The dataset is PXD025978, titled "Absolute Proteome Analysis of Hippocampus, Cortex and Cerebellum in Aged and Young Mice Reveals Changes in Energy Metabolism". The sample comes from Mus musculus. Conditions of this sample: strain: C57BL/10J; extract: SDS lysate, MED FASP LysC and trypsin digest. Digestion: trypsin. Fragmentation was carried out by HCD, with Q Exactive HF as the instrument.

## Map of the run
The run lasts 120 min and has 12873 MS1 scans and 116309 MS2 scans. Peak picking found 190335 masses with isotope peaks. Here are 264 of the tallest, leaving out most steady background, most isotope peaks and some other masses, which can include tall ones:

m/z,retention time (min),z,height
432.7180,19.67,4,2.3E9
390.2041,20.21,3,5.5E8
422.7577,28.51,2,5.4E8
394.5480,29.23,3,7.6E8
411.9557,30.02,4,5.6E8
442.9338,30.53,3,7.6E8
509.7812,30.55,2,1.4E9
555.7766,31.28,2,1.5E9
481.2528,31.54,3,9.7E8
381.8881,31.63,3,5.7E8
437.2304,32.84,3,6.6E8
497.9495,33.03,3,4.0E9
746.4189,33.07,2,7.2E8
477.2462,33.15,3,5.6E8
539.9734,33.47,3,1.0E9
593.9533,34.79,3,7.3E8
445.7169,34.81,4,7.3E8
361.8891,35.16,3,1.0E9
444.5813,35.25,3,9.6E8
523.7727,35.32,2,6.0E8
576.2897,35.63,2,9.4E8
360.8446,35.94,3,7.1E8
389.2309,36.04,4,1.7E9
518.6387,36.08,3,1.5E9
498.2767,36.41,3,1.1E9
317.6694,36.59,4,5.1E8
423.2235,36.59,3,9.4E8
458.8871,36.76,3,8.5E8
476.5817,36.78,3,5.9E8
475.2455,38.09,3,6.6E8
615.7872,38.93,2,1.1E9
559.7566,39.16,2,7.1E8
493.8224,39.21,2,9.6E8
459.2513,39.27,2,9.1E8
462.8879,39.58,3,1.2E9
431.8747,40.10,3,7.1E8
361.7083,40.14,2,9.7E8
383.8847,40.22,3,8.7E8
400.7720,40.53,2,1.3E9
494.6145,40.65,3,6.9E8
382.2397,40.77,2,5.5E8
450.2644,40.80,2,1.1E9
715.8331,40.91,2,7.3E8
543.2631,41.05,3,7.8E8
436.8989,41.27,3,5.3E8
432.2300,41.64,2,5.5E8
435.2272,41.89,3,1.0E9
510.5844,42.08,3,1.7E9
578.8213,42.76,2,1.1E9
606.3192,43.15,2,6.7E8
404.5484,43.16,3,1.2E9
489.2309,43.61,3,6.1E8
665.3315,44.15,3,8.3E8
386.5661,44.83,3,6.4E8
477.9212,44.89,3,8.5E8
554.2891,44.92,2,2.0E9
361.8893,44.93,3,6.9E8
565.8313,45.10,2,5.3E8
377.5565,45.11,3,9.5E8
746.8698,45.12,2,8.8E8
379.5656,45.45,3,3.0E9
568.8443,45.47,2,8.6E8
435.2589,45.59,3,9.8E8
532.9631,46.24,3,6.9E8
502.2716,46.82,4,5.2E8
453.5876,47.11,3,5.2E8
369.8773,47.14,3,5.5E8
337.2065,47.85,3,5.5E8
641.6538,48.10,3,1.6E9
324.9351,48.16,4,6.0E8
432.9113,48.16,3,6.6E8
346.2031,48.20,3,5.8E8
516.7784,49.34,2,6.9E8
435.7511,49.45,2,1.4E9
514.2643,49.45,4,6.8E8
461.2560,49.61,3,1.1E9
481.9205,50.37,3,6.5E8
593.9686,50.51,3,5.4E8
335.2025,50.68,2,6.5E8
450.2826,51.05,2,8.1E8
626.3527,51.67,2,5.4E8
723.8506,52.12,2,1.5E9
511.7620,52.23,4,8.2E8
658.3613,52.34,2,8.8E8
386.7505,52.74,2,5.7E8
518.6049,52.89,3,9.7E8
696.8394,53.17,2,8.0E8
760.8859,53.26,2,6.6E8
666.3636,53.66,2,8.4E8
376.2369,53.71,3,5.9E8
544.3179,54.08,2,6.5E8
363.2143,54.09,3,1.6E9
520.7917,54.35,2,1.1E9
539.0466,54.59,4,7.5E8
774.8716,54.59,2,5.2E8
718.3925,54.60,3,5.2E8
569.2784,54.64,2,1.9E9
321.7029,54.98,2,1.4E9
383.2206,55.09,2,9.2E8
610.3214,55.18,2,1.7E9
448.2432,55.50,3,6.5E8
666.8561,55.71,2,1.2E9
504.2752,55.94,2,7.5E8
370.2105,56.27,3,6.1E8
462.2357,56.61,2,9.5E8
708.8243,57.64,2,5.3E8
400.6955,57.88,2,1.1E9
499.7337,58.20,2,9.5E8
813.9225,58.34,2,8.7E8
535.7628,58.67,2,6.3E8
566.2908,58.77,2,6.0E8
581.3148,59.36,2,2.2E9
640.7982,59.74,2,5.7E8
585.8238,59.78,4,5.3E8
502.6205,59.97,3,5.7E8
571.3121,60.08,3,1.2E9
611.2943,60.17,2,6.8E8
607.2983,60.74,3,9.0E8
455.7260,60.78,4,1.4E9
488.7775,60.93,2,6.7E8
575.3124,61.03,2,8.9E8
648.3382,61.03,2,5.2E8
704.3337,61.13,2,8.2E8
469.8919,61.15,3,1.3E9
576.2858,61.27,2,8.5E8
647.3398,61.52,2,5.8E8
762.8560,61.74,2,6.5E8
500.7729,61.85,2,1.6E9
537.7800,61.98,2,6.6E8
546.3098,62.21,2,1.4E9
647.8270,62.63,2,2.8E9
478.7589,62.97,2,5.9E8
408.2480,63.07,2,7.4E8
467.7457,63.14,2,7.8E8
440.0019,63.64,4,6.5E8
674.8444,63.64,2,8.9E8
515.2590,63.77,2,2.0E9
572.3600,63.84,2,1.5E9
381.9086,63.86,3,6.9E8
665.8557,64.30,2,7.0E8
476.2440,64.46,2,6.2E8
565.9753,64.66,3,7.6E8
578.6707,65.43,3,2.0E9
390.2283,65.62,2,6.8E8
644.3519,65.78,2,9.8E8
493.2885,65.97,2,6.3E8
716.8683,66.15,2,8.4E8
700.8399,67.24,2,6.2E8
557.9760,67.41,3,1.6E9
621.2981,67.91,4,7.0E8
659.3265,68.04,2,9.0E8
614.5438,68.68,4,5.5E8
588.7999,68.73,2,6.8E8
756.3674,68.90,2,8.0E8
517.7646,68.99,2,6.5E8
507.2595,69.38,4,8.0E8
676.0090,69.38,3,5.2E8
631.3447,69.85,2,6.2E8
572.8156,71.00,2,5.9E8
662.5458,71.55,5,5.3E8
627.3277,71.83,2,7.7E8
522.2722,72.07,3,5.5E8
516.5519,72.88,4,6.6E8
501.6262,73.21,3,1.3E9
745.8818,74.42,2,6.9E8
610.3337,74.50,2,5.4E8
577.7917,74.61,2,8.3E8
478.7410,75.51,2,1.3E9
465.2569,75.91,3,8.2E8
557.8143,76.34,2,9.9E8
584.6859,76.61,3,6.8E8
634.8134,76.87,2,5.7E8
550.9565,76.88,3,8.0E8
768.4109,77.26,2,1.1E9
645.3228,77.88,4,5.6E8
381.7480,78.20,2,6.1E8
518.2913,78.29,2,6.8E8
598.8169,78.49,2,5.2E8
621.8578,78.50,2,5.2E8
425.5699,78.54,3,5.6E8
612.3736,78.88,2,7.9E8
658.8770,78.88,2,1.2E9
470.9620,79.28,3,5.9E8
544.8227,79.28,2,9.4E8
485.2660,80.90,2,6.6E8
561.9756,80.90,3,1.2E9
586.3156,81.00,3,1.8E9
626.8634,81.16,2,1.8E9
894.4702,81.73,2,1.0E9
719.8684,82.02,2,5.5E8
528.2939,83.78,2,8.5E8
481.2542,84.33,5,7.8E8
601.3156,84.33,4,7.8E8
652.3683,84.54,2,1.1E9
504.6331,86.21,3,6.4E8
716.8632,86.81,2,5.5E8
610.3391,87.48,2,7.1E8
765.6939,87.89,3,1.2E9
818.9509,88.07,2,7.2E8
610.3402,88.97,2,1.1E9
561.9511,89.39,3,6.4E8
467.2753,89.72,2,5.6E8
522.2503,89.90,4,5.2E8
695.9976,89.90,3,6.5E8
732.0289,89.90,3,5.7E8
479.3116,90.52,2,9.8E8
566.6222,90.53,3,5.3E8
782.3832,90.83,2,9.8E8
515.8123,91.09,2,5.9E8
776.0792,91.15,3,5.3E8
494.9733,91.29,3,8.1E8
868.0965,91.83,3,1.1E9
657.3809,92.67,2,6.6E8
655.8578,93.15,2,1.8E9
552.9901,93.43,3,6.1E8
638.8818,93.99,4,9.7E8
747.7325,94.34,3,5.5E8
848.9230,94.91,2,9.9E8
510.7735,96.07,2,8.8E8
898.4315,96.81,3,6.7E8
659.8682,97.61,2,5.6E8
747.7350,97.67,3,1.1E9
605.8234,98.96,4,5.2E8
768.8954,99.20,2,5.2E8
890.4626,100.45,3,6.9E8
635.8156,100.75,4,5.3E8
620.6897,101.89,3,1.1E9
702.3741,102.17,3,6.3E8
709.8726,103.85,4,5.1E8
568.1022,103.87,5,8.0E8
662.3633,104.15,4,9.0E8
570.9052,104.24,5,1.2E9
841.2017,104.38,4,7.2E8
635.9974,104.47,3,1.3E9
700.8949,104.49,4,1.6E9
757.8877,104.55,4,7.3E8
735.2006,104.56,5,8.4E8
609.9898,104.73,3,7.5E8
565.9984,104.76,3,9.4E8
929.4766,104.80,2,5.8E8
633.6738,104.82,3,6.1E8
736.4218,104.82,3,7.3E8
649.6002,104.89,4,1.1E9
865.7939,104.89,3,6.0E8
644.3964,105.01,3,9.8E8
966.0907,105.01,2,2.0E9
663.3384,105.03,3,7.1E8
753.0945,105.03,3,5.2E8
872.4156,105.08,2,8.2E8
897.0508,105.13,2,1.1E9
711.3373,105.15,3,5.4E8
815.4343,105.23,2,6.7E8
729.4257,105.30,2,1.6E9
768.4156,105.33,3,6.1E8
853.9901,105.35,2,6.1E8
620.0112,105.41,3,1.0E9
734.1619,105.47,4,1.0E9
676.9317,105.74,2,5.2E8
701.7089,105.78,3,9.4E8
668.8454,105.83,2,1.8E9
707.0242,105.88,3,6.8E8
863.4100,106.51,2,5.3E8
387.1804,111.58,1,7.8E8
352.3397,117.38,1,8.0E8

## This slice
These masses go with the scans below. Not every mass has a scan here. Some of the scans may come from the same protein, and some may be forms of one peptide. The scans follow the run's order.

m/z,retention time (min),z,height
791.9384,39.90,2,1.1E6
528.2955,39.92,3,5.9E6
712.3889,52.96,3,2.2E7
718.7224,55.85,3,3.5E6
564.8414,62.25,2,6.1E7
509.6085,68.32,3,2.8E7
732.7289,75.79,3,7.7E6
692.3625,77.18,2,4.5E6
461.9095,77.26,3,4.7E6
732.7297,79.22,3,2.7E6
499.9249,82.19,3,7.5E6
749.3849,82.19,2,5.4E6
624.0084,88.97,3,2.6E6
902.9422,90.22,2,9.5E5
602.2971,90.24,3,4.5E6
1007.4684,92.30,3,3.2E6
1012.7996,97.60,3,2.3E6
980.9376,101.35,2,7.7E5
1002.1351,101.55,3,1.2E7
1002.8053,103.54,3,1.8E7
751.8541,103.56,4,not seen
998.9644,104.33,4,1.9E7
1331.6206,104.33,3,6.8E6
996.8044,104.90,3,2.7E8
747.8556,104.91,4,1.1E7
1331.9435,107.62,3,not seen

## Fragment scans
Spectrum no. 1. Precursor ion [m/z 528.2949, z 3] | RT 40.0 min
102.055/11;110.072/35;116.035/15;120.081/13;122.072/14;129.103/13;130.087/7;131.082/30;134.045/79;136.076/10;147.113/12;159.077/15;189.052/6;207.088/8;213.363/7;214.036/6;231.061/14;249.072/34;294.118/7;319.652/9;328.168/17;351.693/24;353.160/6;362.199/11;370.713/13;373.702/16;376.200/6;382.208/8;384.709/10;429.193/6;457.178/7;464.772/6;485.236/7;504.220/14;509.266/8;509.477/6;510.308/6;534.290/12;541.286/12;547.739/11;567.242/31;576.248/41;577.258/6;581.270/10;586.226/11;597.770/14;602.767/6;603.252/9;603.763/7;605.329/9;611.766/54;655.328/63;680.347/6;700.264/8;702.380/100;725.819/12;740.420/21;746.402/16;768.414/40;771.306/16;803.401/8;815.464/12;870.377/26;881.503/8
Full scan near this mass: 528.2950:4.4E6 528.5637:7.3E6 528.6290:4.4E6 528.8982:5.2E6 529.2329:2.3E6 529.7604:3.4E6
Labelled peaks:
m/z 129.103: y1-18
m/z 130.087: y1-17
m/z 147.113: y1
m/z 319.652: b7-17^2
m/z 328.168: b7^2
m/z 351.693: y8^2
m/z 376.200: b8-17^2
m/z 384.709: b8^2
m/z 485.236: internal PASTGA
m/z 534.290: y6
m/z 541.286: b6
m/z 605.329: y7
m/z 655.328: b7
m/z 702.380: y8
m/z 740.420: a8
m/z 768.414: b8
m/z 815.464: y9
m/z 881.503: b9
Proposed peptides:
1) GRGAAQNIIPASTGAAK: fairly confident

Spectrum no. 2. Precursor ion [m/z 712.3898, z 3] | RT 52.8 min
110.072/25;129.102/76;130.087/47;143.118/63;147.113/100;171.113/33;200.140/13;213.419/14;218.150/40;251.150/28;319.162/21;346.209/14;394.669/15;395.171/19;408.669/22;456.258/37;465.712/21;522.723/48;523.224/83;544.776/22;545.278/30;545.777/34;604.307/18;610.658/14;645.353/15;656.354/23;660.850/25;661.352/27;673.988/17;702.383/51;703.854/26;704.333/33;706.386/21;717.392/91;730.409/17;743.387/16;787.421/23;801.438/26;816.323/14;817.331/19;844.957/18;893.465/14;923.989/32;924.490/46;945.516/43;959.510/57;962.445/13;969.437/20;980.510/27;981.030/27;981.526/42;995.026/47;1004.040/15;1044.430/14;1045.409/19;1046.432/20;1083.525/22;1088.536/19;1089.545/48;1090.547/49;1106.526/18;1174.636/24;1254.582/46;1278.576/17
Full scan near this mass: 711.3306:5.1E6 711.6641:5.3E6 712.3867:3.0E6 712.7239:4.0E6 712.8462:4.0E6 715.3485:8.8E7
Labelled peaks:
m/z 129.102: y1-18
m/z 130.087: y1-17
m/z 147.113: y1
m/z 200.140: y2-18
m/z 218.150: y2
m/z 346.209: y4
m/z 604.307: b11^2
m/z 660.850: b12^2
m/z 661.352: b12^2+i
m/z 702.383: y8
m/z 706.386: prec-18^3
m/z 717.392: b13^2
m/z 801.438: b15^2
m/z 844.957: b16^2
m/z 923.989: b18^2
m/z 924.490: b18^2+i
m/z 959.510: b19^2
m/z 995.026: b20^2
Proposed peptides:
1) LWRD[-18.0106]GRGAAQNIIPASTGAAK: doubtful

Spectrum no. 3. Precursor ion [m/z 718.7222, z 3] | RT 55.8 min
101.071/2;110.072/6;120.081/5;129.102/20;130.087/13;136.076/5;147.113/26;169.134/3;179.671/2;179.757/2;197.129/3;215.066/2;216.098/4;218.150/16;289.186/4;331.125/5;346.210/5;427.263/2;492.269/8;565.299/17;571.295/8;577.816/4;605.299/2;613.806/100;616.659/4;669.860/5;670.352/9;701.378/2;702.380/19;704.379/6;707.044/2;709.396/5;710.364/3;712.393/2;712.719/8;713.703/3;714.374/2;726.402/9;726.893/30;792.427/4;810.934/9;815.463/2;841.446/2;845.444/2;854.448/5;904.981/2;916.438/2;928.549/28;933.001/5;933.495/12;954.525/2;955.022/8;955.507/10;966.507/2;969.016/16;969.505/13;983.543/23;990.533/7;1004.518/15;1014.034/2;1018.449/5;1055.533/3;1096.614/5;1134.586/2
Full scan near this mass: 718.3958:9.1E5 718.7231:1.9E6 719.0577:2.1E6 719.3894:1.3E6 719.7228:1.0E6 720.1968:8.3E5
Relative to scan 1, this peptide measures about 571.28 Da heavier. Recurring here: scan 1's y1, y8 and y9. Moved by the same mass, divided by the ion's charge: that scan's b7^2 to 613.806 (b11^2 here), b8^2 to 670.352 (b12^2 here).
Labelled peaks:
m/z 101.071: Q immonium
m/z 129.102: y1-18
m/z 130.087: y1-17
m/z 147.113: y1
m/z 218.150: y2
m/z 289.186: y3
m/z 346.210: y4
m/z 492.269: b9^2
m/z 571.295: b4
m/z 577.816: y12-17^2
m/z 605.299: b11-17^2
m/z 613.806: b11^2
m/z 670.352: b12^2
m/z 702.380: y8
m/z 712.719: prec-18^3
m/z 726.893: b13^2
m/z 792.427: y17^2
m/z 810.934: b15^2
m/z 815.463: y9
m/z 841.446: b7
m/z 845.444: b16-18^2
m/z 854.448: b16^2
m/z 904.981: b17^2
m/z 928.549: y10
m/z 933.495: b18^2
m/z 966.507: b9-17
m/z 969.016: b19^2
m/z 1004.518: b20^2
Proposed peptides:
1) LWRDGRGAAQN[+0.9840]IIPASTGAAK: confident

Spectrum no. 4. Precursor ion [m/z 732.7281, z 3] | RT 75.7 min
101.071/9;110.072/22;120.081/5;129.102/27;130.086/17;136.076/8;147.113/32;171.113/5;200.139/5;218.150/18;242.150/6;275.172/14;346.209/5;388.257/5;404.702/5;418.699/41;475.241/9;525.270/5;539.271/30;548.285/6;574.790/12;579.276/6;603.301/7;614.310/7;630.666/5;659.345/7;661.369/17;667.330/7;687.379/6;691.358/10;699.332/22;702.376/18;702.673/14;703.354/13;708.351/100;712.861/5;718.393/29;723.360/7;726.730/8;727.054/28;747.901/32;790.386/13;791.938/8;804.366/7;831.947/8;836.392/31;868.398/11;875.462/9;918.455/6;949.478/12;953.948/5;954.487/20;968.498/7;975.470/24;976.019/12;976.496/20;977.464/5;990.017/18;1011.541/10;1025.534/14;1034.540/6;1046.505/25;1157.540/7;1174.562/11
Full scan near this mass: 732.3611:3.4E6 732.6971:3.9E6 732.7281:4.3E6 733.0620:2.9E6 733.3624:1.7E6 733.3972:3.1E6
Labelled peaks:
m/z 101.071: Q immonium
m/z 129.102: a1
m/z 130.086: y1-17
m/z 147.113: y1
m/z 200.139: y2-18
m/z 218.150: y2
m/z 346.209: y4
m/z 614.310: b4
m/z 691.358: b12^2
m/z 702.376: y8
m/z 726.730: prec-18^3
m/z 727.054: prec-17^3
m/z 747.901: b13^2
m/z 791.938: y17^2
m/z 831.947: b15^2
m/z 875.462: b16^2
m/z 990.017: b19^2
m/z 1011.541: y20-18^2
m/z 1025.534: b20^2
Proposed peptides:
1) [+43.0058]-LWRDGRGAAQNIIPASTGAAK: doubtful

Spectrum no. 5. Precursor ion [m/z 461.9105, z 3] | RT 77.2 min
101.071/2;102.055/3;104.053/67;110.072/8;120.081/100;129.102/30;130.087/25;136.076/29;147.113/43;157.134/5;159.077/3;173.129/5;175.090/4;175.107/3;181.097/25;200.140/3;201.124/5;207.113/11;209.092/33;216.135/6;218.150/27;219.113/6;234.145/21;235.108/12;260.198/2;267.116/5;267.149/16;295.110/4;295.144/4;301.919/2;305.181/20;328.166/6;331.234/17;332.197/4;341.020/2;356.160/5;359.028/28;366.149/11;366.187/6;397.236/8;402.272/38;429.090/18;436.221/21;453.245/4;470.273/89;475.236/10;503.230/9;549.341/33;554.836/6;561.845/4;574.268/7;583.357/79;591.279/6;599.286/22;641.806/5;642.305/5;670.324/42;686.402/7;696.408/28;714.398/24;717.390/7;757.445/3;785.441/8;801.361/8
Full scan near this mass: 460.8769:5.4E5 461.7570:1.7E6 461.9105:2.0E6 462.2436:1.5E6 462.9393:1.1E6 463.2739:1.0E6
Labelled peaks:
m/z 104.053: M immonium
m/z 120.081: b2-17^2
m/z 129.102: y1-18
m/z 130.087: y1-17
m/z 136.076: Y immonium
m/z 147.113: y1
m/z 159.077: internal AS
m/z 207.113: internal AY-28
m/z 216.135: y2-18
m/z 234.145: y2
m/z 235.108: internal AY
m/z 267.116: internal YM-28
m/z 295.110: internal YM
m/z 305.181: y3
m/z 366.149: internal MAY
m/z 436.221: y4
m/z 453.245: b4-17
m/z 470.273: b4
m/z 583.357: b5
m/z 599.286: y5
m/z 670.324: y6
m/z 686.402: a6
m/z 714.398: b6
m/z 785.441: b7
m/z 801.361: y7
Proposed peptides:
1) RVVDLMAYMASK: confident

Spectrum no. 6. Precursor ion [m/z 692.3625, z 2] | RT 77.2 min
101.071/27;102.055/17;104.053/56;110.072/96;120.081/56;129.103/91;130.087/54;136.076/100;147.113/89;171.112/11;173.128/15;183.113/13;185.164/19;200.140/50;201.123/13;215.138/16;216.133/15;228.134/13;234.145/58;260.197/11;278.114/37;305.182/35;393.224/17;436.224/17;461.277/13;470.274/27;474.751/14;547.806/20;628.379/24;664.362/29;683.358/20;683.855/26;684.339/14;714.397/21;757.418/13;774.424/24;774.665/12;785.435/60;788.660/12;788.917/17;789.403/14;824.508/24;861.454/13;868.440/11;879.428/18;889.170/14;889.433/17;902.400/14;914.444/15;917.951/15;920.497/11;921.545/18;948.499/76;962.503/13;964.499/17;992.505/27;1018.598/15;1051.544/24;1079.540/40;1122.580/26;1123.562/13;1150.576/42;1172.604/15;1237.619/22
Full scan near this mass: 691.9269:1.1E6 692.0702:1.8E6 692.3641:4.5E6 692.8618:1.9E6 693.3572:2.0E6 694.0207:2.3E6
The same neutral mass as scan 5, in a different charge state and at about the same time. Shared peaks include that scan's b4, b6, b7, y1, y2, y3 and y4.
Labelled peaks:
m/z 104.053: M immonium
m/z 129.103: y1-18
m/z 130.087: y1-17
m/z 136.076: Y immonium
m/z 147.113: y1
m/z 216.133: y2-18
m/z 234.145: y2
m/z 305.182: y3
m/z 393.224: b7^2
m/z 436.224: y4
m/z 470.274: b4
m/z 474.751: b8^2
m/z 683.358: prec-18^2
m/z 683.855: prec-18^2+i
m/z 714.397: b6
m/z 785.435: b7
m/z 914.444: y8
m/z 948.499: b8
m/z 1051.544: a9
m/z 1079.540: b9
m/z 1122.580: a10
m/z 1150.576: b10
m/z 1237.619: b11
Proposed peptides:
1) RVVDLMAYMASK: confident

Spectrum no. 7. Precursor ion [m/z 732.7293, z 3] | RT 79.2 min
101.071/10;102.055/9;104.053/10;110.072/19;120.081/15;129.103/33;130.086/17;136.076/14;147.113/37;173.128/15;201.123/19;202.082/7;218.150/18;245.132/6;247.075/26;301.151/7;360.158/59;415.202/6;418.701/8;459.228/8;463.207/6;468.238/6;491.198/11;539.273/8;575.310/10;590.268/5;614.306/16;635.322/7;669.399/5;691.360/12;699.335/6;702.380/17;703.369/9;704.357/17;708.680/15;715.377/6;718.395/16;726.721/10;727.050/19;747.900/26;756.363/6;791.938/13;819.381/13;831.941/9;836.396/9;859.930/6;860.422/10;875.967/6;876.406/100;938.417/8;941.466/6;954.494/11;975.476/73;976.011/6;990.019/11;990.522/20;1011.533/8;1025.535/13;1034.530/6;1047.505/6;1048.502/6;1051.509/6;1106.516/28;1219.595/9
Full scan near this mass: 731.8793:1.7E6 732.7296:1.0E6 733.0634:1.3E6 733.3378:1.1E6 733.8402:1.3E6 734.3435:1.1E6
Labelled peaks:
m/z 101.071: Q immonium
m/z 129.103: a1
m/z 130.086: y1-17
m/z 147.113: y1
m/z 201.123: y2-17
m/z 218.150: y2
m/z 301.151: internal TGAA
m/z 614.306: b4
m/z 691.360: b12^2
m/z 702.380: y8
m/z 726.721: prec-18^3
m/z 727.050: prec-17^3
m/z 747.900: b13^2
m/z 791.938: y17^2
m/z 831.941: b15^2
m/z 954.494: b18^2
m/z 990.019: b19^2
m/z 990.522: b19^2+i
m/z 1011.533: y20-18^2
m/z 1025.535: b20^2
Proposed peptides:
1) [+43.0058]-LWRDGRGAAQNIIPASTGAAK: doubtful

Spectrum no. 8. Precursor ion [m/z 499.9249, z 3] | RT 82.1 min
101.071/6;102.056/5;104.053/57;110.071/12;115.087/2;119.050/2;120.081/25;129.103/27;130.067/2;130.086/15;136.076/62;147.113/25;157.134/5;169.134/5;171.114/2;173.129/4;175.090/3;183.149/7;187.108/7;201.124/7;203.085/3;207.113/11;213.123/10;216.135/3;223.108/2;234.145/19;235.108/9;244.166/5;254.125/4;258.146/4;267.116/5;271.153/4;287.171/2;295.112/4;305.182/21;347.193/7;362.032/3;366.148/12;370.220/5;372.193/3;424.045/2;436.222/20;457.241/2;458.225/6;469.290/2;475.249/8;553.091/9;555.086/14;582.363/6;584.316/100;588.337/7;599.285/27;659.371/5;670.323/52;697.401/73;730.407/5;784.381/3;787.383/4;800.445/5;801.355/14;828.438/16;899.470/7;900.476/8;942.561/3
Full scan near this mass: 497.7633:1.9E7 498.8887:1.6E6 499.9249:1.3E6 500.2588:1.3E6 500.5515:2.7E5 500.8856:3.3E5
Against scan 6, the neutral mass is about 114.04 Da heavier. Shared peaks include that scan's y1, y2, y3 and y4. Moved by the same mass: that scan's b4 to 584.316 (b5 here), b6 to 828.438 (b7 here), b7 to 899.470 (b8 here).
Labelled peaks:
m/z 104.053: M immonium
m/z 129.103: y1-18
m/z 130.086: y1-17
m/z 136.076: Y immonium
m/z 147.113: y1
m/z 175.090: internal MA-28
m/z 203.085: internal MA
m/z 207.113: internal AY-28
m/z 216.135: y2-18
m/z 234.145: y2
m/z 235.108: internal AY
m/z 254.125: b2-17
m/z 267.116: internal YM-28
m/z 271.153: b2
m/z 287.171: y3-18
m/z 295.112: internal YM
m/z 305.182: y3
m/z 366.148: internal MAY
m/z 370.220: b3
m/z 436.222: y4
m/z 469.290: b4
m/z 584.316: b5
m/z 599.285: y5
m/z 670.323: y6
m/z 697.401: b6
m/z 800.445: a7
m/z 828.438: b7
m/z 899.470: b8
m/z 900.476: b8+i
Proposed peptides:
1) NRVVDLMAYMASK: confident

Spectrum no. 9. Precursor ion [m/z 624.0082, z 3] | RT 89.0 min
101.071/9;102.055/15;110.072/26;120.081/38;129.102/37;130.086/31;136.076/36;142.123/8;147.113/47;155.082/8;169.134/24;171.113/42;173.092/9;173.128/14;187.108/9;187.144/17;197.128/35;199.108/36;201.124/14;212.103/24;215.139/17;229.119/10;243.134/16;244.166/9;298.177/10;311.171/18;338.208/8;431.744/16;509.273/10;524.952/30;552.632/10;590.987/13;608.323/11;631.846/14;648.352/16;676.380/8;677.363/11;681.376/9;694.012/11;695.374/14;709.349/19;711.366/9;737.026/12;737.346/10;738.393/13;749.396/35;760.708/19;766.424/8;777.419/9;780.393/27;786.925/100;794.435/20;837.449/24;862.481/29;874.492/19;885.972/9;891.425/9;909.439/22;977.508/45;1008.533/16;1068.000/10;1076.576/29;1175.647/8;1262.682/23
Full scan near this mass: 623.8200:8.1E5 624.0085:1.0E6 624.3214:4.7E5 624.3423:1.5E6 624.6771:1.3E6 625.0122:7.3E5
Labelled peaks:
m/z 102.055: E immonium
m/z 129.102: y1-18
m/z 130.086: y1-17
m/z 147.113: y1
m/z 169.134: a2
m/z 171.113: internal PT-28
m/z 187.108: internal VS
m/z 187.144: internal LT-28
m/z 197.128: b2
m/z 199.108: internal PT
m/z 201.124: internal DL-28
m/z 212.103: internal PN
m/z 215.139: internal LT
m/z 229.119: internal DL
m/z 243.134: internal LE
m/z 298.177: b3
m/z 311.171: internal PNV
m/z 431.744: y7^2
m/z 509.273: b5
m/z 524.952: y14^3
m/z 590.987: y16^3
m/z 631.846: y11^2
m/z 648.352: y5
m/z 677.363: b7-18
m/z 681.376: y12^2
m/z 695.374: b7
m/z 738.393: y13^2
m/z 749.396: y6
m/z 777.419: b8-17
m/z 786.925: y14^2
m/z 794.435: b8
m/z 837.449: y15^2
m/z 862.481: y7
m/z 885.972: y16^2
m/z 977.508: y8
m/z 1008.533: b10
m/z 1076.576: y9
m/z 1175.647: y10
m/z 1262.682: y11
Proposed peptides:
1) VPTPNVSVVDLTCRLEK: confident

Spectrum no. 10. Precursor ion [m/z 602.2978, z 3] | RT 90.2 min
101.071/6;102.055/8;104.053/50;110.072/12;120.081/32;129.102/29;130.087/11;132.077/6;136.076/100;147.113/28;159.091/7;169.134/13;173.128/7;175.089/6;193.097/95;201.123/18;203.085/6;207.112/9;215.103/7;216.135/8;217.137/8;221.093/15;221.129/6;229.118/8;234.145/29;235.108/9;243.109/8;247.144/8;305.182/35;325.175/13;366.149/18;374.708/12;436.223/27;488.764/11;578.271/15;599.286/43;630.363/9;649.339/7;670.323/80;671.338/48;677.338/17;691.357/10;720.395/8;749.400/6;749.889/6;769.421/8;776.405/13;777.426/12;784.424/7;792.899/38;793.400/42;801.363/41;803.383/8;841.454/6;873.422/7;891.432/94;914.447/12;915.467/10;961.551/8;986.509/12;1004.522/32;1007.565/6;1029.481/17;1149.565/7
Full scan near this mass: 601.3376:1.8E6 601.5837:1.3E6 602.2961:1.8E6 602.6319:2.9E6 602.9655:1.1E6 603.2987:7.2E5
Compared with scan 8, the neutral mass is about 307.12 Da heavier. Shared peaks include scan 8's y1, y2, y3, y4, y5 and y6. Moved by the same mass: scan 8's b2 to 578.271 (b5 here), b3 to 677.338 (b6 here), b4 to 776.405 (b7 here), b5 to 891.432 (b8 here), b6 to 1004.522 (b9 here).
Labelled peaks:
m/z 104.053: M immonium
m/z 129.102: y1-18
m/z 130.087: y1-17
m/z 136.076: Y immonium
m/z 147.113: y1
m/z 193.097: a2
m/z 201.123: internal DL-28
m/z 203.085: b2-18
m/z 207.112: internal AY-28
m/z 215.103: internal VD
m/z 216.135: y2-18
m/z 221.093: b2
m/z 229.118: internal DL
m/z 234.145: y2
m/z 235.108: internal AY
m/z 305.182: y3
m/z 366.149: internal MAY
m/z 436.223: y4
m/z 578.271: b5
m/z 599.286: y5
m/z 649.339: a6
m/z 670.323: y6
m/z 677.338: b6
m/z 776.405: b7
m/z 792.899: y14^2
m/z 793.400: y14^2+i
m/z 801.363: y7
m/z 873.422: b8-18
m/z 891.432: b8
m/z 914.447: y8
m/z 986.509: b9-18
m/z 1004.522: b9
m/z 1029.481: y9
Proposed peptides:
1) GYSNRVVDLMAYMASK: confident

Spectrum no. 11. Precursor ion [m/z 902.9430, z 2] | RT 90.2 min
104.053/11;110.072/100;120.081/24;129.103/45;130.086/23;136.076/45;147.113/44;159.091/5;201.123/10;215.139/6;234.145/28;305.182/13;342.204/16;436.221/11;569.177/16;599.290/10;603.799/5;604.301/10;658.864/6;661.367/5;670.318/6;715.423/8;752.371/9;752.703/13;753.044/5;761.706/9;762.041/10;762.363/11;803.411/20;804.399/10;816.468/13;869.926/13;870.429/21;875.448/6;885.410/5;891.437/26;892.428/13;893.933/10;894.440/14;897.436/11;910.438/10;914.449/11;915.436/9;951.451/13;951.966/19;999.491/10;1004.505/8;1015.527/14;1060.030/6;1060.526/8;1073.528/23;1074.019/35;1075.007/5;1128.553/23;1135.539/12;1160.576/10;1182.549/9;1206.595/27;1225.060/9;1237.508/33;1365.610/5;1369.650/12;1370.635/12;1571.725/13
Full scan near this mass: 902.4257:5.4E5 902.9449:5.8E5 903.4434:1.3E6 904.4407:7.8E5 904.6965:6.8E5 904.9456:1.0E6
The same neutral mass as scan 10, in a different charge state and at about the same time. Recurring here: that scan's b9, y1, y2, y3, y4, y5, y6 and y8.
Labelled peaks:
m/z 104.053: M immonium
m/z 129.103: y1-18
m/z 130.086: y1-17
m/z 136.076: Y immonium
m/z 147.113: y1
m/z 234.145: y2
m/z 305.182: y3
m/z 436.221: y4
m/z 599.290: y5
m/z 603.799: b11^2
m/z 670.318: y6
m/z 891.437: b8
m/z 893.933: prec-18^2
m/z 894.440: prec-17^2
m/z 897.436: y8-17
m/z 914.449: y8
m/z 1004.505: b9
m/z 1128.553: y10
m/z 1135.539: b10
m/z 1206.595: b11
m/z 1369.650: b12
m/z 1571.725: b14
Proposed peptides:
1) GYSNRVVDLMAYMASK: confident

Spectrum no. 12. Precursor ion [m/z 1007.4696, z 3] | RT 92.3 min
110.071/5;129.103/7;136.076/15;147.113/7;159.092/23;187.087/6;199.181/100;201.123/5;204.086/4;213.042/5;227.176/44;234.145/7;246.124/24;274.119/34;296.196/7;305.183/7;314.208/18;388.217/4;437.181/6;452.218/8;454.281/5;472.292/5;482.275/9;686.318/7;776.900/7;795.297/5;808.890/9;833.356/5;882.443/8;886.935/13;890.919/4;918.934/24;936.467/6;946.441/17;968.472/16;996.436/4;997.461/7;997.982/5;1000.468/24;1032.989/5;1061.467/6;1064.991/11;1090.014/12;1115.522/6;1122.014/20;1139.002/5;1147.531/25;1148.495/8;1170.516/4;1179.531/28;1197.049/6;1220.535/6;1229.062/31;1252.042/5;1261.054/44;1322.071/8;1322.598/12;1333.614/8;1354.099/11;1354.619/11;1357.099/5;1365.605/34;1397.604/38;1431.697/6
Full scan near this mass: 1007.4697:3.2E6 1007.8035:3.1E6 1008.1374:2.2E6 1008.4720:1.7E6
Against scan 10, the neutral mass is about 1215.52 Da heavier. The peaks in common include that scan's y1, y2 and y3.
Labelled peaks:
m/z 129.103: y1-18
m/z 136.076: Y immonium
m/z 147.113: y1
m/z 159.092: W immonium
m/z 199.181: a2
m/z 201.123: internal IS
m/z 227.176: b2
m/z 234.145: y2
m/z 246.124: internal SW-28
m/z 274.119: internal SW
m/z 296.196: b3-18
m/z 305.183: y3
m/z 314.208: b3
m/z 388.217: y4-64
m/z 437.181: internal SWY
m/z 452.218: y4
m/z 482.275: b4-18
m/z 686.318: y6
m/z 808.890: y14^2
m/z 833.356: y7
m/z 882.443: y8-64
m/z 886.935: y16-64^2
m/z 918.934: y16^2
m/z 946.441: y8
m/z 968.472: y17-64^2
m/z 997.461: y9-64
m/z 1000.468: y17^2
m/z 1032.989: y18-64^2
m/z 1061.467: y9
m/z 1064.991: y18^2
m/z 1090.014: y19-64^2
m/z 1122.014: y19^2
m/z 1147.531: y20-64^2
m/z 1170.516: y20-18^2
m/z 1179.531: y20^2
m/z 1229.062: y21-64^2
m/z 1252.042: y21-18^2
m/z 1261.054: y21^2
m/z 1354.099: y22^2
m/z 1365.605: y23-64^2
m/z 1397.604: y23^2
Proposed peptides:
1) LISWYDNEYGYSNRVVDLM[+15.9949]AYM[+15.9949]ASK: confident

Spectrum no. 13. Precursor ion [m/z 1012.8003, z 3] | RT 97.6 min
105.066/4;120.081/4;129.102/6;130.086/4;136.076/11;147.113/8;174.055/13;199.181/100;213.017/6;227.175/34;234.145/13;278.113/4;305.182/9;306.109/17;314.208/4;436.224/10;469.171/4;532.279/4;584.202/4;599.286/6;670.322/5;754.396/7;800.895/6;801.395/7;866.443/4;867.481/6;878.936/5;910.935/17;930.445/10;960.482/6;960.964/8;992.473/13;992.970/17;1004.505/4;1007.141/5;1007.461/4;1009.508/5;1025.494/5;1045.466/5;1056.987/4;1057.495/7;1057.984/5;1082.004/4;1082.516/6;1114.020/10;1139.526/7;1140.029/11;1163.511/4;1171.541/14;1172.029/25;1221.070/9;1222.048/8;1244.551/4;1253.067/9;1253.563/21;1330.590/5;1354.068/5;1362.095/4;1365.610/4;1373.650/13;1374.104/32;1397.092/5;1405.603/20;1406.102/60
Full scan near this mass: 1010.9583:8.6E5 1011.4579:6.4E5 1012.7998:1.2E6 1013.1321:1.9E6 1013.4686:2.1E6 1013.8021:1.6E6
Compared with scan 12, this peptide measures about 15.99 Da heavier. Recurring here: that scan's b2, b3, y1, y2 and y3. Shifted by that mass, divided by the ion's charge: that scan's y22^2 to 1362.095, y23^2 to 1405.603.
Labelled peaks:
m/z 129.102: y1-18
m/z 130.086: y1-17
m/z 136.076: Y immonium
m/z 147.113: y1
m/z 199.181: a2
m/z 227.175: b2
m/z 234.145: y2
m/z 278.113: internal SW[+31.9898]-28
m/z 305.182: y3
m/z 306.109: internal SW[+31.9898]
m/z 314.208: b3
m/z 436.224: y4
m/z 469.171: internal SW[+31.9898]Y
m/z 532.279: b4
m/z 584.202: internal SW[+31.9898]YD
m/z 599.286: y5
m/z 670.322: y6
m/z 800.895: y14^2
m/z 801.395: y14^2+i
m/z 866.443: y8-64
m/z 878.936: y16-64^2
m/z 910.935: y16^2
m/z 930.445: y8
m/z 992.473: y17^2
m/z 992.970: y17^2+i
m/z 1045.466: y9
m/z 1056.987: y18^2
m/z 1057.495: y18^2+i
m/z 1114.020: y19^2
m/z 1139.526: y20-64^2
m/z 1140.029: y20-64^2+i
m/z 1171.541: y20^2
m/z 1244.551: y21-17^2
m/z 1253.067: y21^2
m/z 1253.563: y21^2+i
m/z 1362.095: y22^2
m/z 1397.092: y23-17^2
m/z 1405.603: y23^2
m/z 1406.102: y23^2+i
Proposed peptides:
1) LISW[+31.9898]YDNEYGYSNRVVDLM[+15.9949]AYMASK: fairly confident

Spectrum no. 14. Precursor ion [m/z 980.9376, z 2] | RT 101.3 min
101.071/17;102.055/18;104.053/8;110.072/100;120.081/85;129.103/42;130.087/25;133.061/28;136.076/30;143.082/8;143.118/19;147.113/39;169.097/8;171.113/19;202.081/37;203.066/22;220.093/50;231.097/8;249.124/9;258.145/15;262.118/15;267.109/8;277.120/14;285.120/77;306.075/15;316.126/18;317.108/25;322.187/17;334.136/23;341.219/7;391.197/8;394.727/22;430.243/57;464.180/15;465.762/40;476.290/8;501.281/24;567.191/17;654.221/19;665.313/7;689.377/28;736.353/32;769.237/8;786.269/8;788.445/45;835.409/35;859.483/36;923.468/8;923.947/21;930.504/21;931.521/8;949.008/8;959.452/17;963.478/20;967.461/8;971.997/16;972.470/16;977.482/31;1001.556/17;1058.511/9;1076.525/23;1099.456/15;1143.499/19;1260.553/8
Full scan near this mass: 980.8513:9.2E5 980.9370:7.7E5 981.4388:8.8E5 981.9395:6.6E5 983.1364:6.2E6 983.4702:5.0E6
Labelled peaks:
m/z 101.071: Q immonium
m/z 102.055: E immonium
m/z 120.081: F immonium
m/z 133.061: y1
m/z 136.076: Y immonium
m/z 143.118: a2
m/z 171.113: b2
m/z 202.081: y2-18
m/z 203.066: y2-17
m/z 220.093: y2
m/z 306.075: internal SCD
m/z 316.126: y3-18
m/z 317.108: y3-17
m/z 334.136: y3
m/z 341.219: b4
m/z 464.180: y4-17
m/z 786.269: y7
m/z 959.452: b9-18
m/z 1058.511: b10-18
m/z 1076.525: b10
Proposed peptides:
1) GILGYTEDQVVSCDFNSN: fairly confident

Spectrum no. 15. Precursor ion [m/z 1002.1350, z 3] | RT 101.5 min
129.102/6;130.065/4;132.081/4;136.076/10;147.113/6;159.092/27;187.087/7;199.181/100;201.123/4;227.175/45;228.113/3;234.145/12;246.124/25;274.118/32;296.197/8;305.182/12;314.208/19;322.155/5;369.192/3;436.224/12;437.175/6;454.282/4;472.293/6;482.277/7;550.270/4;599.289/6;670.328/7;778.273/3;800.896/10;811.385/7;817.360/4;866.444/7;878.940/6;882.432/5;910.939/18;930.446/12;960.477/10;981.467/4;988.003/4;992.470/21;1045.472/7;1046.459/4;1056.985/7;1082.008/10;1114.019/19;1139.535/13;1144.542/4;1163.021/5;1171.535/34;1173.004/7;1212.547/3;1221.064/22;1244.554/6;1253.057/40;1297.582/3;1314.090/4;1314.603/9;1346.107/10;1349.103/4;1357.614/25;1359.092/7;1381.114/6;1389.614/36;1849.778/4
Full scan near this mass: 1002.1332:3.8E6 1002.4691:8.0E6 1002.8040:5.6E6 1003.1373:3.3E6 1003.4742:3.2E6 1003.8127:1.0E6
Against scan 12, this peptide measures about 16.00 Da lighter. Shared peaks include that scan's b2, b3, y1, y2 and y3. Moved by the same mass: scan 12's y4 to 436.224, y6 to 670.328, y7 to 817.360, y8 to 930.446, y9 to 1045.472.
Labelled peaks:
m/z 129.102: y1-18
m/z 136.076: Y immonium
m/z 147.113: y1
m/z 159.092: W immonium
m/z 199.181: a2
m/z 201.123: internal IS
m/z 227.175: b2
m/z 234.145: y2
m/z 246.124: internal SW-28
m/z 274.118: internal SW
m/z 296.197: b3-18
m/z 305.182: y3
m/z 314.208: b3
m/z 436.224: y4
m/z 482.277: b4-18
m/z 550.270: internal ISWY
m/z 599.289: y5
m/z 670.328: y6
m/z 800.896: y14^2
m/z 817.360: y7
m/z 866.444: y8-64
m/z 878.940: y16-64^2
m/z 882.432: y15^2
m/z 910.939: y16^2
m/z 930.446: y8
m/z 960.477: y17-64^2
m/z 981.467: y9-64
m/z 992.470: y17^2
m/z 1045.472: y9
m/z 1056.985: y18^2
m/z 1082.008: y19-64^2
m/z 1114.019: y19^2
m/z 1139.535: y20-64^2
m/z 1144.542: y10
m/z 1163.021: y20-17^2
m/z 1171.535: y20^2
m/z 1221.064: y21-64^2
m/z 1244.554: y21-17^2
m/z 1253.057: y21^2
m/z 1346.107: y22^2
m/z 1357.614: y23-64^2
m/z 1381.114: y23-17^2
m/z 1389.614: y23^2
Proposed peptides:
1) LISWYDNEYGYSNRVVDLM[+15.9949]AYMASK: confident

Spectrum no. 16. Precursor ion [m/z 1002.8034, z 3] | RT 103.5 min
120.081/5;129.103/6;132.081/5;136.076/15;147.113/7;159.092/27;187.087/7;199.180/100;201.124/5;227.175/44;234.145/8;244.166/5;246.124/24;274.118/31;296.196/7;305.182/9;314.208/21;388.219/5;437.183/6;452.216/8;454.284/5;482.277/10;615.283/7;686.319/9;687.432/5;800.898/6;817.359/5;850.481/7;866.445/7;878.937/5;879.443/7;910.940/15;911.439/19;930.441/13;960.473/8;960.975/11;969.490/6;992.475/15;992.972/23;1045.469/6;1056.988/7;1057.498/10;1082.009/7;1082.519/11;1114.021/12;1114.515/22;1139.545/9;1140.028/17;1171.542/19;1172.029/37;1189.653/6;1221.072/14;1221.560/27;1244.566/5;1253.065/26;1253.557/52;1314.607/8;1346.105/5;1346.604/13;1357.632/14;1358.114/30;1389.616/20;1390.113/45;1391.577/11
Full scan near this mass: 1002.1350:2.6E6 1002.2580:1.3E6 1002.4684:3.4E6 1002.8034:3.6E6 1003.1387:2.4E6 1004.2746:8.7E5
Labelled peaks:
m/z 129.103: y1-18
m/z 136.076: Y immonium
m/z 147.113: y1
m/z 159.092: W immonium
m/z 199.180: a2
m/z 201.124: internal IS
m/z 227.175: b2
m/z 234.145: y2
m/z 246.124: internal SW-28
m/z 274.118: internal SW
m/z 296.196: b3-18
m/z 305.182: y3
m/z 314.208: b3
m/z 388.219: y4-64
m/z 437.183: internal SWY
m/z 452.216: y4
m/z 482.277: b4-18
m/z 615.283: y5
m/z 686.319: y6
m/z 800.898: y14^2
m/z 817.359: y7
m/z 866.445: y8-64
m/z 878.937: y16-64^2
m/z 879.443: y16-64^2+i
m/z 910.940: y16^2
m/z 911.439: y16^2+i
m/z 930.441: y8
m/z 960.473: y17-64^2
m/z 960.975: y17-64^2+i
m/z 992.475: y17^2
m/z 992.972: y17^2+i
m/z 1045.469: y9
m/z 1056.988: y18^2
m/z 1057.498: y18^2+i
m/z 1082.009: y19-64^2
m/z 1082.519: y19-64^2+i
m/z 1114.021: y19^2
m/z 1114.515: y19^2+i
m/z 1171.542: y20^2
m/z 1244.566: y21-17^2
m/z 1253.065: y21^2
m/z 1253.557: y21^2+i
m/z 1346.105: y22^2
m/z 1346.604: y22^2+i
m/z 1389.616: y23^2
m/z 1390.113: y23^2+i
Proposed peptides:
1) LISWYDNEYGYSNRVVDLMAYM[+15.9949]ASK selected as M+2: leaning
2) LISWYDN[+0.9840]EYGYSNRVVDLMAYM[+15.9949]ASK selected as M+1: doubtful
The 1 Da shift has two readings: isotope or deamidation.

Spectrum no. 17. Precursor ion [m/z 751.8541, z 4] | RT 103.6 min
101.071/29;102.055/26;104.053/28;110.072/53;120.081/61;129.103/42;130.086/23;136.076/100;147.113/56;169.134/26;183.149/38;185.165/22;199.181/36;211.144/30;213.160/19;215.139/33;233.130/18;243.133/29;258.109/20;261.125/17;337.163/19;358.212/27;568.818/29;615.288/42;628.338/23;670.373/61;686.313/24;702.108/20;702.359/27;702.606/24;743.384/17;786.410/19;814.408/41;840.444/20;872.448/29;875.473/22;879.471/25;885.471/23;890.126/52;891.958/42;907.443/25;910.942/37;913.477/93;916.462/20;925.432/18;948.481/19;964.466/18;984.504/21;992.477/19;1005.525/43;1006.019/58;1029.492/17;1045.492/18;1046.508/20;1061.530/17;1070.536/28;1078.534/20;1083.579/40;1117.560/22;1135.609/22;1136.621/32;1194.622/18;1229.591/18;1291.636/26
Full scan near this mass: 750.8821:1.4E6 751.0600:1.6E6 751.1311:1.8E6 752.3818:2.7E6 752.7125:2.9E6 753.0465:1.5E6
Same neutral mass as scan 15, at another charge, but 2 min later. A modification may sit on another residue here, which would move the fragments between the two sites. Shared peaks include that scan's y1, y9, y16^2 and y17^2.
Labelled peaks:
m/z 102.055: E immonium
m/z 104.053: M immonium
m/z 129.103: y1-18
m/z 130.086: y1-17
m/z 136.076: Y immonium
m/z 147.113: y1
m/z 199.181: a2
m/z 615.288: y5
m/z 686.313: y6
m/z 910.942: y16^2
m/z 992.477: y17^2
m/z 1045.492: y9
Proposed peptides:
1) LISWYDNEYGYSNRVVDLMAYM[+15.9949]ASK: tentative

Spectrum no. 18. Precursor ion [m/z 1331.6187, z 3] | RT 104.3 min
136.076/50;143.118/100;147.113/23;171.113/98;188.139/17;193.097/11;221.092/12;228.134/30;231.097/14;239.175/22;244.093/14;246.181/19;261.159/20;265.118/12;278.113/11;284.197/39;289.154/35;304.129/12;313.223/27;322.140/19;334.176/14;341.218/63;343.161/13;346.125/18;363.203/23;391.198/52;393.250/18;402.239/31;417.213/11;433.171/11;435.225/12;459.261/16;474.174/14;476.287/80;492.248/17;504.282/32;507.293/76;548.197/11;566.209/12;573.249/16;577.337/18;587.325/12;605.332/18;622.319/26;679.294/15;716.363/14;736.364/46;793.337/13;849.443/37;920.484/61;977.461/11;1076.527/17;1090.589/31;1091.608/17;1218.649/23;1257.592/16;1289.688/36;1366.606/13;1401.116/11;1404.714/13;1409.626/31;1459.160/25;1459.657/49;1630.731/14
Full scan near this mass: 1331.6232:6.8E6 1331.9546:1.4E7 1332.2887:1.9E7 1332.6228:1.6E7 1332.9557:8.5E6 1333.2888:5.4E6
Compared with scan 14, this peptide measures about 2031.97 Da heavier. The peaks in common include that scan's b2, b4 and b10.
Labelled peaks:
m/z 136.076: Y immonium
m/z 143.118: a2
m/z 147.113: y1
m/z 171.113: b2
m/z 193.097: internal GY-28
m/z 221.092: internal GY
m/z 228.134: internal QV
m/z 231.097: internal TE
m/z 244.093: internal DQ
m/z 246.181: y2
m/z 265.118: internal YT
m/z 284.197: b3
m/z 304.129: internal GYT-18
m/z 313.223: a4
m/z 322.140: internal GYT
m/z 334.176: internal LGY
m/z 341.218: b4
m/z 343.161: internal DQV
m/z 346.125: internal TED
m/z 393.250: y3
m/z 435.225: internal LGYT
m/z 476.287: a5
m/z 504.282: b5
m/z 507.293: y4
m/z 577.337: a6
m/z 587.325: b6-18
m/z 605.332: b6
m/z 622.319: y5
m/z 716.363: b7-18
m/z 736.364: y6
m/z 849.443: y7
m/z 920.484: y8
m/z 977.461: b9
m/z 1076.527: b10
m/z 1090.589: y10
m/z 1218.649: y12
m/z 1289.688: y13
m/z 1401.116: y27-17^2
m/z 1404.714: y14
m/z 1409.626: y27^2
m/z 1459.160: y28^2
m/z 1459.657: y28^2+i
Proposed peptides:
1) GILGYTEDQVVSCDFNSNSHSSTFDAGAGIALNDNFVK: confident

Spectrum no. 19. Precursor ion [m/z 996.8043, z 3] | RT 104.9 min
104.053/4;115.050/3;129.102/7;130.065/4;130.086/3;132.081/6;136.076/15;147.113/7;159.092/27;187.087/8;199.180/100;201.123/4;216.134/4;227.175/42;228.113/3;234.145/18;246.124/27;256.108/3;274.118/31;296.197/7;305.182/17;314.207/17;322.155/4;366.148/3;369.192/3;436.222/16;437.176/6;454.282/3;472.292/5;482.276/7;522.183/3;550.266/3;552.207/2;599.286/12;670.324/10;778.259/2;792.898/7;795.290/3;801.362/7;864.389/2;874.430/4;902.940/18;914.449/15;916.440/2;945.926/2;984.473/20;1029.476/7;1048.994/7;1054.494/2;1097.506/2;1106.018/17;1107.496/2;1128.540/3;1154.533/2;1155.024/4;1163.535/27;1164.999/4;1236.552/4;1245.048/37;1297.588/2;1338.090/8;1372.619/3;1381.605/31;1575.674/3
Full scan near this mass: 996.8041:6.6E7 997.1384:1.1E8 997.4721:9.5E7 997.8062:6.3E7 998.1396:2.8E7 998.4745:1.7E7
Relative to scan 15, the neutral mass is about 15.99 Da lighter. Shared peaks include scan 15's b2, b3, y1, y2, y3, y4, y5 and y6. Shifted by that mass, divided by the ion's charge: that scan's y7 to 801.362, y8 to 914.449, y9 to 1029.476, y10 to 1128.540, y14^2 to 792.898.
Labelled peaks:
m/z 104.053: M immonium
m/z 129.102: y1-18
m/z 130.086: y1-17
m/z 136.076: Y immonium
m/z 147.113: y1
m/z 159.092: W immonium
m/z 199.180: a2
m/z 201.123: internal IS
m/z 216.134: y2-18
m/z 227.175: b2
m/z 234.145: y2
m/z 246.124: internal SW-28
m/z 256.108: internal SW-18
m/z 274.118: internal SW
m/z 296.197: b3-18
m/z 305.182: y3
m/z 314.207: b3
m/z 366.148: internal MAY
m/z 436.222: y4
m/z 482.276: b4-18
m/z 522.183: internal YDNE
m/z 550.266: internal ISWY
m/z 552.207: internal SWYD
m/z 599.286: y5
m/z 670.324: y6
m/z 792.898: y14^2
m/z 801.362: y7
m/z 874.430: y15^2
m/z 902.940: y16^2
m/z 914.449: y8
m/z 984.473: y17^2
m/z 1029.476: y9
m/z 1048.994: y18^2
m/z 1097.506: y19-17^2
m/z 1106.018: y19^2
m/z 1128.540: y10
m/z 1154.533: y20-18^2
m/z 1155.024: y20-17^2
m/z 1163.535: y20^2
m/z 1236.552: y21-17^2
m/z 1245.048: y21^2
m/z 1338.090: y22^2
m/z 1372.619: y23-18^2
m/z 1381.605: y23^2
Proposed peptides:
1) LISWYDNEYGYSNRVVDLMAYMASK: confident

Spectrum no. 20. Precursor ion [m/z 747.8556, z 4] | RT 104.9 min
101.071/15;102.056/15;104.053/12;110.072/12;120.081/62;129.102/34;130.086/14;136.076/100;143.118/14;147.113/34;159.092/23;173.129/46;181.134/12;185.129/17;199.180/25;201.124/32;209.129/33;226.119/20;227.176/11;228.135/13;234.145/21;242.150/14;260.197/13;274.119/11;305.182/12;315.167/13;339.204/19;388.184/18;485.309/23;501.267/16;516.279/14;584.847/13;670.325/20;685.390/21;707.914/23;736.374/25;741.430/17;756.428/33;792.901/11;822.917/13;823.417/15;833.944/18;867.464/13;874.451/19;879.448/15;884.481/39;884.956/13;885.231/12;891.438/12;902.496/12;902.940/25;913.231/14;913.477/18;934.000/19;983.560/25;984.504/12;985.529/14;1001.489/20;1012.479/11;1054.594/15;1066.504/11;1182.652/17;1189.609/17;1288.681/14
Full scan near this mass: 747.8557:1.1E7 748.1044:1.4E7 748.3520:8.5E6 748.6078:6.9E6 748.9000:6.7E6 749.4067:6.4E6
The same neutral mass as scan 19, in a different charge state and at about the same time. The peaks in common include that scan's b2, y1, y2, y3, y6, y14^2 and y16^2.
Labelled peaks:
m/z 102.056: E immonium
m/z 104.053: M immonium
m/z 129.102: y1-18
m/z 130.086: y1-17
m/z 136.076: Y immonium
m/z 147.113: y1
m/z 159.092: W immonium
m/z 199.180: a2
m/z 227.176: b2
m/z 234.145: y2
m/z 305.182: y3
m/z 670.325: y6
m/z 792.901: y14^2
m/z 902.940: y16^2
Proposed peptides:
1) LISWYDNEYGYSNRVVDLMAYMASK: fairly confident

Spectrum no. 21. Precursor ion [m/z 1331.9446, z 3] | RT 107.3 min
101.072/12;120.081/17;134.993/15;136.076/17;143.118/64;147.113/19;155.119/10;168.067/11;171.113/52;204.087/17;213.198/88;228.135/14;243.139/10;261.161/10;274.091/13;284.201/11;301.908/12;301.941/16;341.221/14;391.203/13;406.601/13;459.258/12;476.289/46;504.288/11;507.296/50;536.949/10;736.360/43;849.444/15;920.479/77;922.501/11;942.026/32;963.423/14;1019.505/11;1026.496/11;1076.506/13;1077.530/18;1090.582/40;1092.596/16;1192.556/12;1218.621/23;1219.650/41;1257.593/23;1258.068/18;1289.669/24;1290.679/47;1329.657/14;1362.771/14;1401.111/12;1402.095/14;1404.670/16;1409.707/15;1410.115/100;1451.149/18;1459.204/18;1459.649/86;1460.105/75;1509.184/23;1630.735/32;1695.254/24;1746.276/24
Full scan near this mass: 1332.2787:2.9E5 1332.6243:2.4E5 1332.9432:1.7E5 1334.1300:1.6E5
Labelled peaks: no ion series assigned
Proposed peptides: unknown

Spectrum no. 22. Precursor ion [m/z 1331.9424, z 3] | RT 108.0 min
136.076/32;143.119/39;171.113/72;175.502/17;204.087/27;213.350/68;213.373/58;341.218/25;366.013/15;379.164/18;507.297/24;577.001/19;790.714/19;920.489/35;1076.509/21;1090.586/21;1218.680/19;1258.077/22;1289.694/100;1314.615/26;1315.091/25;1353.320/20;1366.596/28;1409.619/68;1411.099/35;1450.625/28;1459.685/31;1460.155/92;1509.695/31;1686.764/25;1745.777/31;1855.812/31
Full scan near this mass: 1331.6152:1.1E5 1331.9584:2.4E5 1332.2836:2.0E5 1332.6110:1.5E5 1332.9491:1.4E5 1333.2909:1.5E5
Labelled peaks:
m/z 136.076: Y immonium
m/z 143.119: a2
m/z 171.113: b2
m/z 341.218: b4
m/z 507.297: y4
m/z 920.489: y8
m/z 1076.509: b10
m/z 1090.586: y10
m/z 1289.694: y13
m/z 1315.091: y25^2
m/z 1366.596: y26^2
m/z 1450.625: y28-18^2
m/z 1686.764: b33^2
m/z 1745.777: y33^2
m/z 1855.812: y35^2
Proposed peptides:
1) GILGYTEDQVVSCDFNSN[+0.9840]SHSSTFDAGAGIALNDNFVK: doubtful
2) GILGYTEDQVVSCDFN[+0.9840]SNSHSSTFDAGAGIALNDNFVK: doubtful
3) GILGYTEDQ[+0.9840]VVSCDFNSNSHSSTFDAGAGIALNDNFVK: doubtful
Localization is not certain.

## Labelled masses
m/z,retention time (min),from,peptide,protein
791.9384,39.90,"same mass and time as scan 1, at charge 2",GRGAAQNIIPASTGAAK,Gapdh
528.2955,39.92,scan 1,GRGAAQNIIPASTGAAK,Gapdh
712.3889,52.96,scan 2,LWRD[-18.0106]GRGAAQNIIPASTGAAK (only a guess),"Gapdh, if the peptide is right"
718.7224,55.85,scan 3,LWRDGRGAAQN[+0.9840]IIPASTGAAK,Gapdh
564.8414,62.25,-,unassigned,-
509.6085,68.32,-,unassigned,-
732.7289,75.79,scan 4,[+43.0058]-LWRDGRGAAQNIIPASTGAAK (only a guess),"Gapdh, if the peptide is right"
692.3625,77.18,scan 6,RVVDLMAYMASK,Gapdh
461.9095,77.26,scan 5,RVVDLMAYMASK,Gapdh
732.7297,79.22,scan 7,[+43.0058]-LWRDGRGAAQNIIPASTGAAK (only a guess),"Gapdh, if the peptide is right"
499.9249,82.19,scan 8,NRVVDLMAYMASK,Gapdh
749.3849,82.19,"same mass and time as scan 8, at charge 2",NRVVDLMAYMASK,Gapdh
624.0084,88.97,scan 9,VPTPNVSVVDLTCRLEK,Gapdh
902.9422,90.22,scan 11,GYSNRVVDLMAYMASK,Gapdh
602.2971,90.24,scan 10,GYSNRVVDLMAYMASK,Gapdh
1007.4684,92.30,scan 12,LISWYDNEYGYSNRVVDLM[+15.9949]AYM[+15.9949]ASK,Gapdh
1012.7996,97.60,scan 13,LISW[+31.9898]YDNEYGYSNRVVDLM[+15.9949]AYMASK,Gapdh
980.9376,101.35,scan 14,GILGYTEDQVVSCDFNSN,Gapdh
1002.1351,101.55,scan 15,LISWYDNEYGYSNRVVDLM[+15.9949]AYMASK,Gapdh
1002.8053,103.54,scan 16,LISWYDNEYGYSNRVVDLMAYM[+15.9949]ASK selected as M+2 (uncertain),Gapdh
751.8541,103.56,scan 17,LISWYDNEYGYSNRVVDLMAYM[+15.9949]ASK (uncertain),"Gapdh, if the peptide is right"
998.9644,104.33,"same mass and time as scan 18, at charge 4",GILGYTEDQVVSCDFNSNSHSSTFDAGAGIALNDNFVK,Gapdh
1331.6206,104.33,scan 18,GILGYTEDQVVSCDFNSNSHSSTFDAGAGIALNDNFVK,Gapdh
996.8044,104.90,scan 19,LISWYDNEYGYSNRVVDLMAYMASK,Gapdh
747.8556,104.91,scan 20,LISWYDNEYGYSNRVVDLMAYMASK,Gapdh
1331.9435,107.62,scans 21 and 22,GILGYTEDQVVSCDFNSN[+0.9840]SHSSTFDAGAGIALNDNFVK (site uncertain),Gapdh

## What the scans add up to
- Scans 1, 3, 5, 6, 8, 9, 10, 11, 12, 13, 14, 15, 16, 18, 19, 20 and 22: 9 peptides of Glyceraldehyde-3-phosphate dehydrogenase (Gapdh, P16858). These scans cover residues 193-213, 233-249 and 270-332 of its 333 residues. Scans 2, 4, 7 and 17 may belong here too.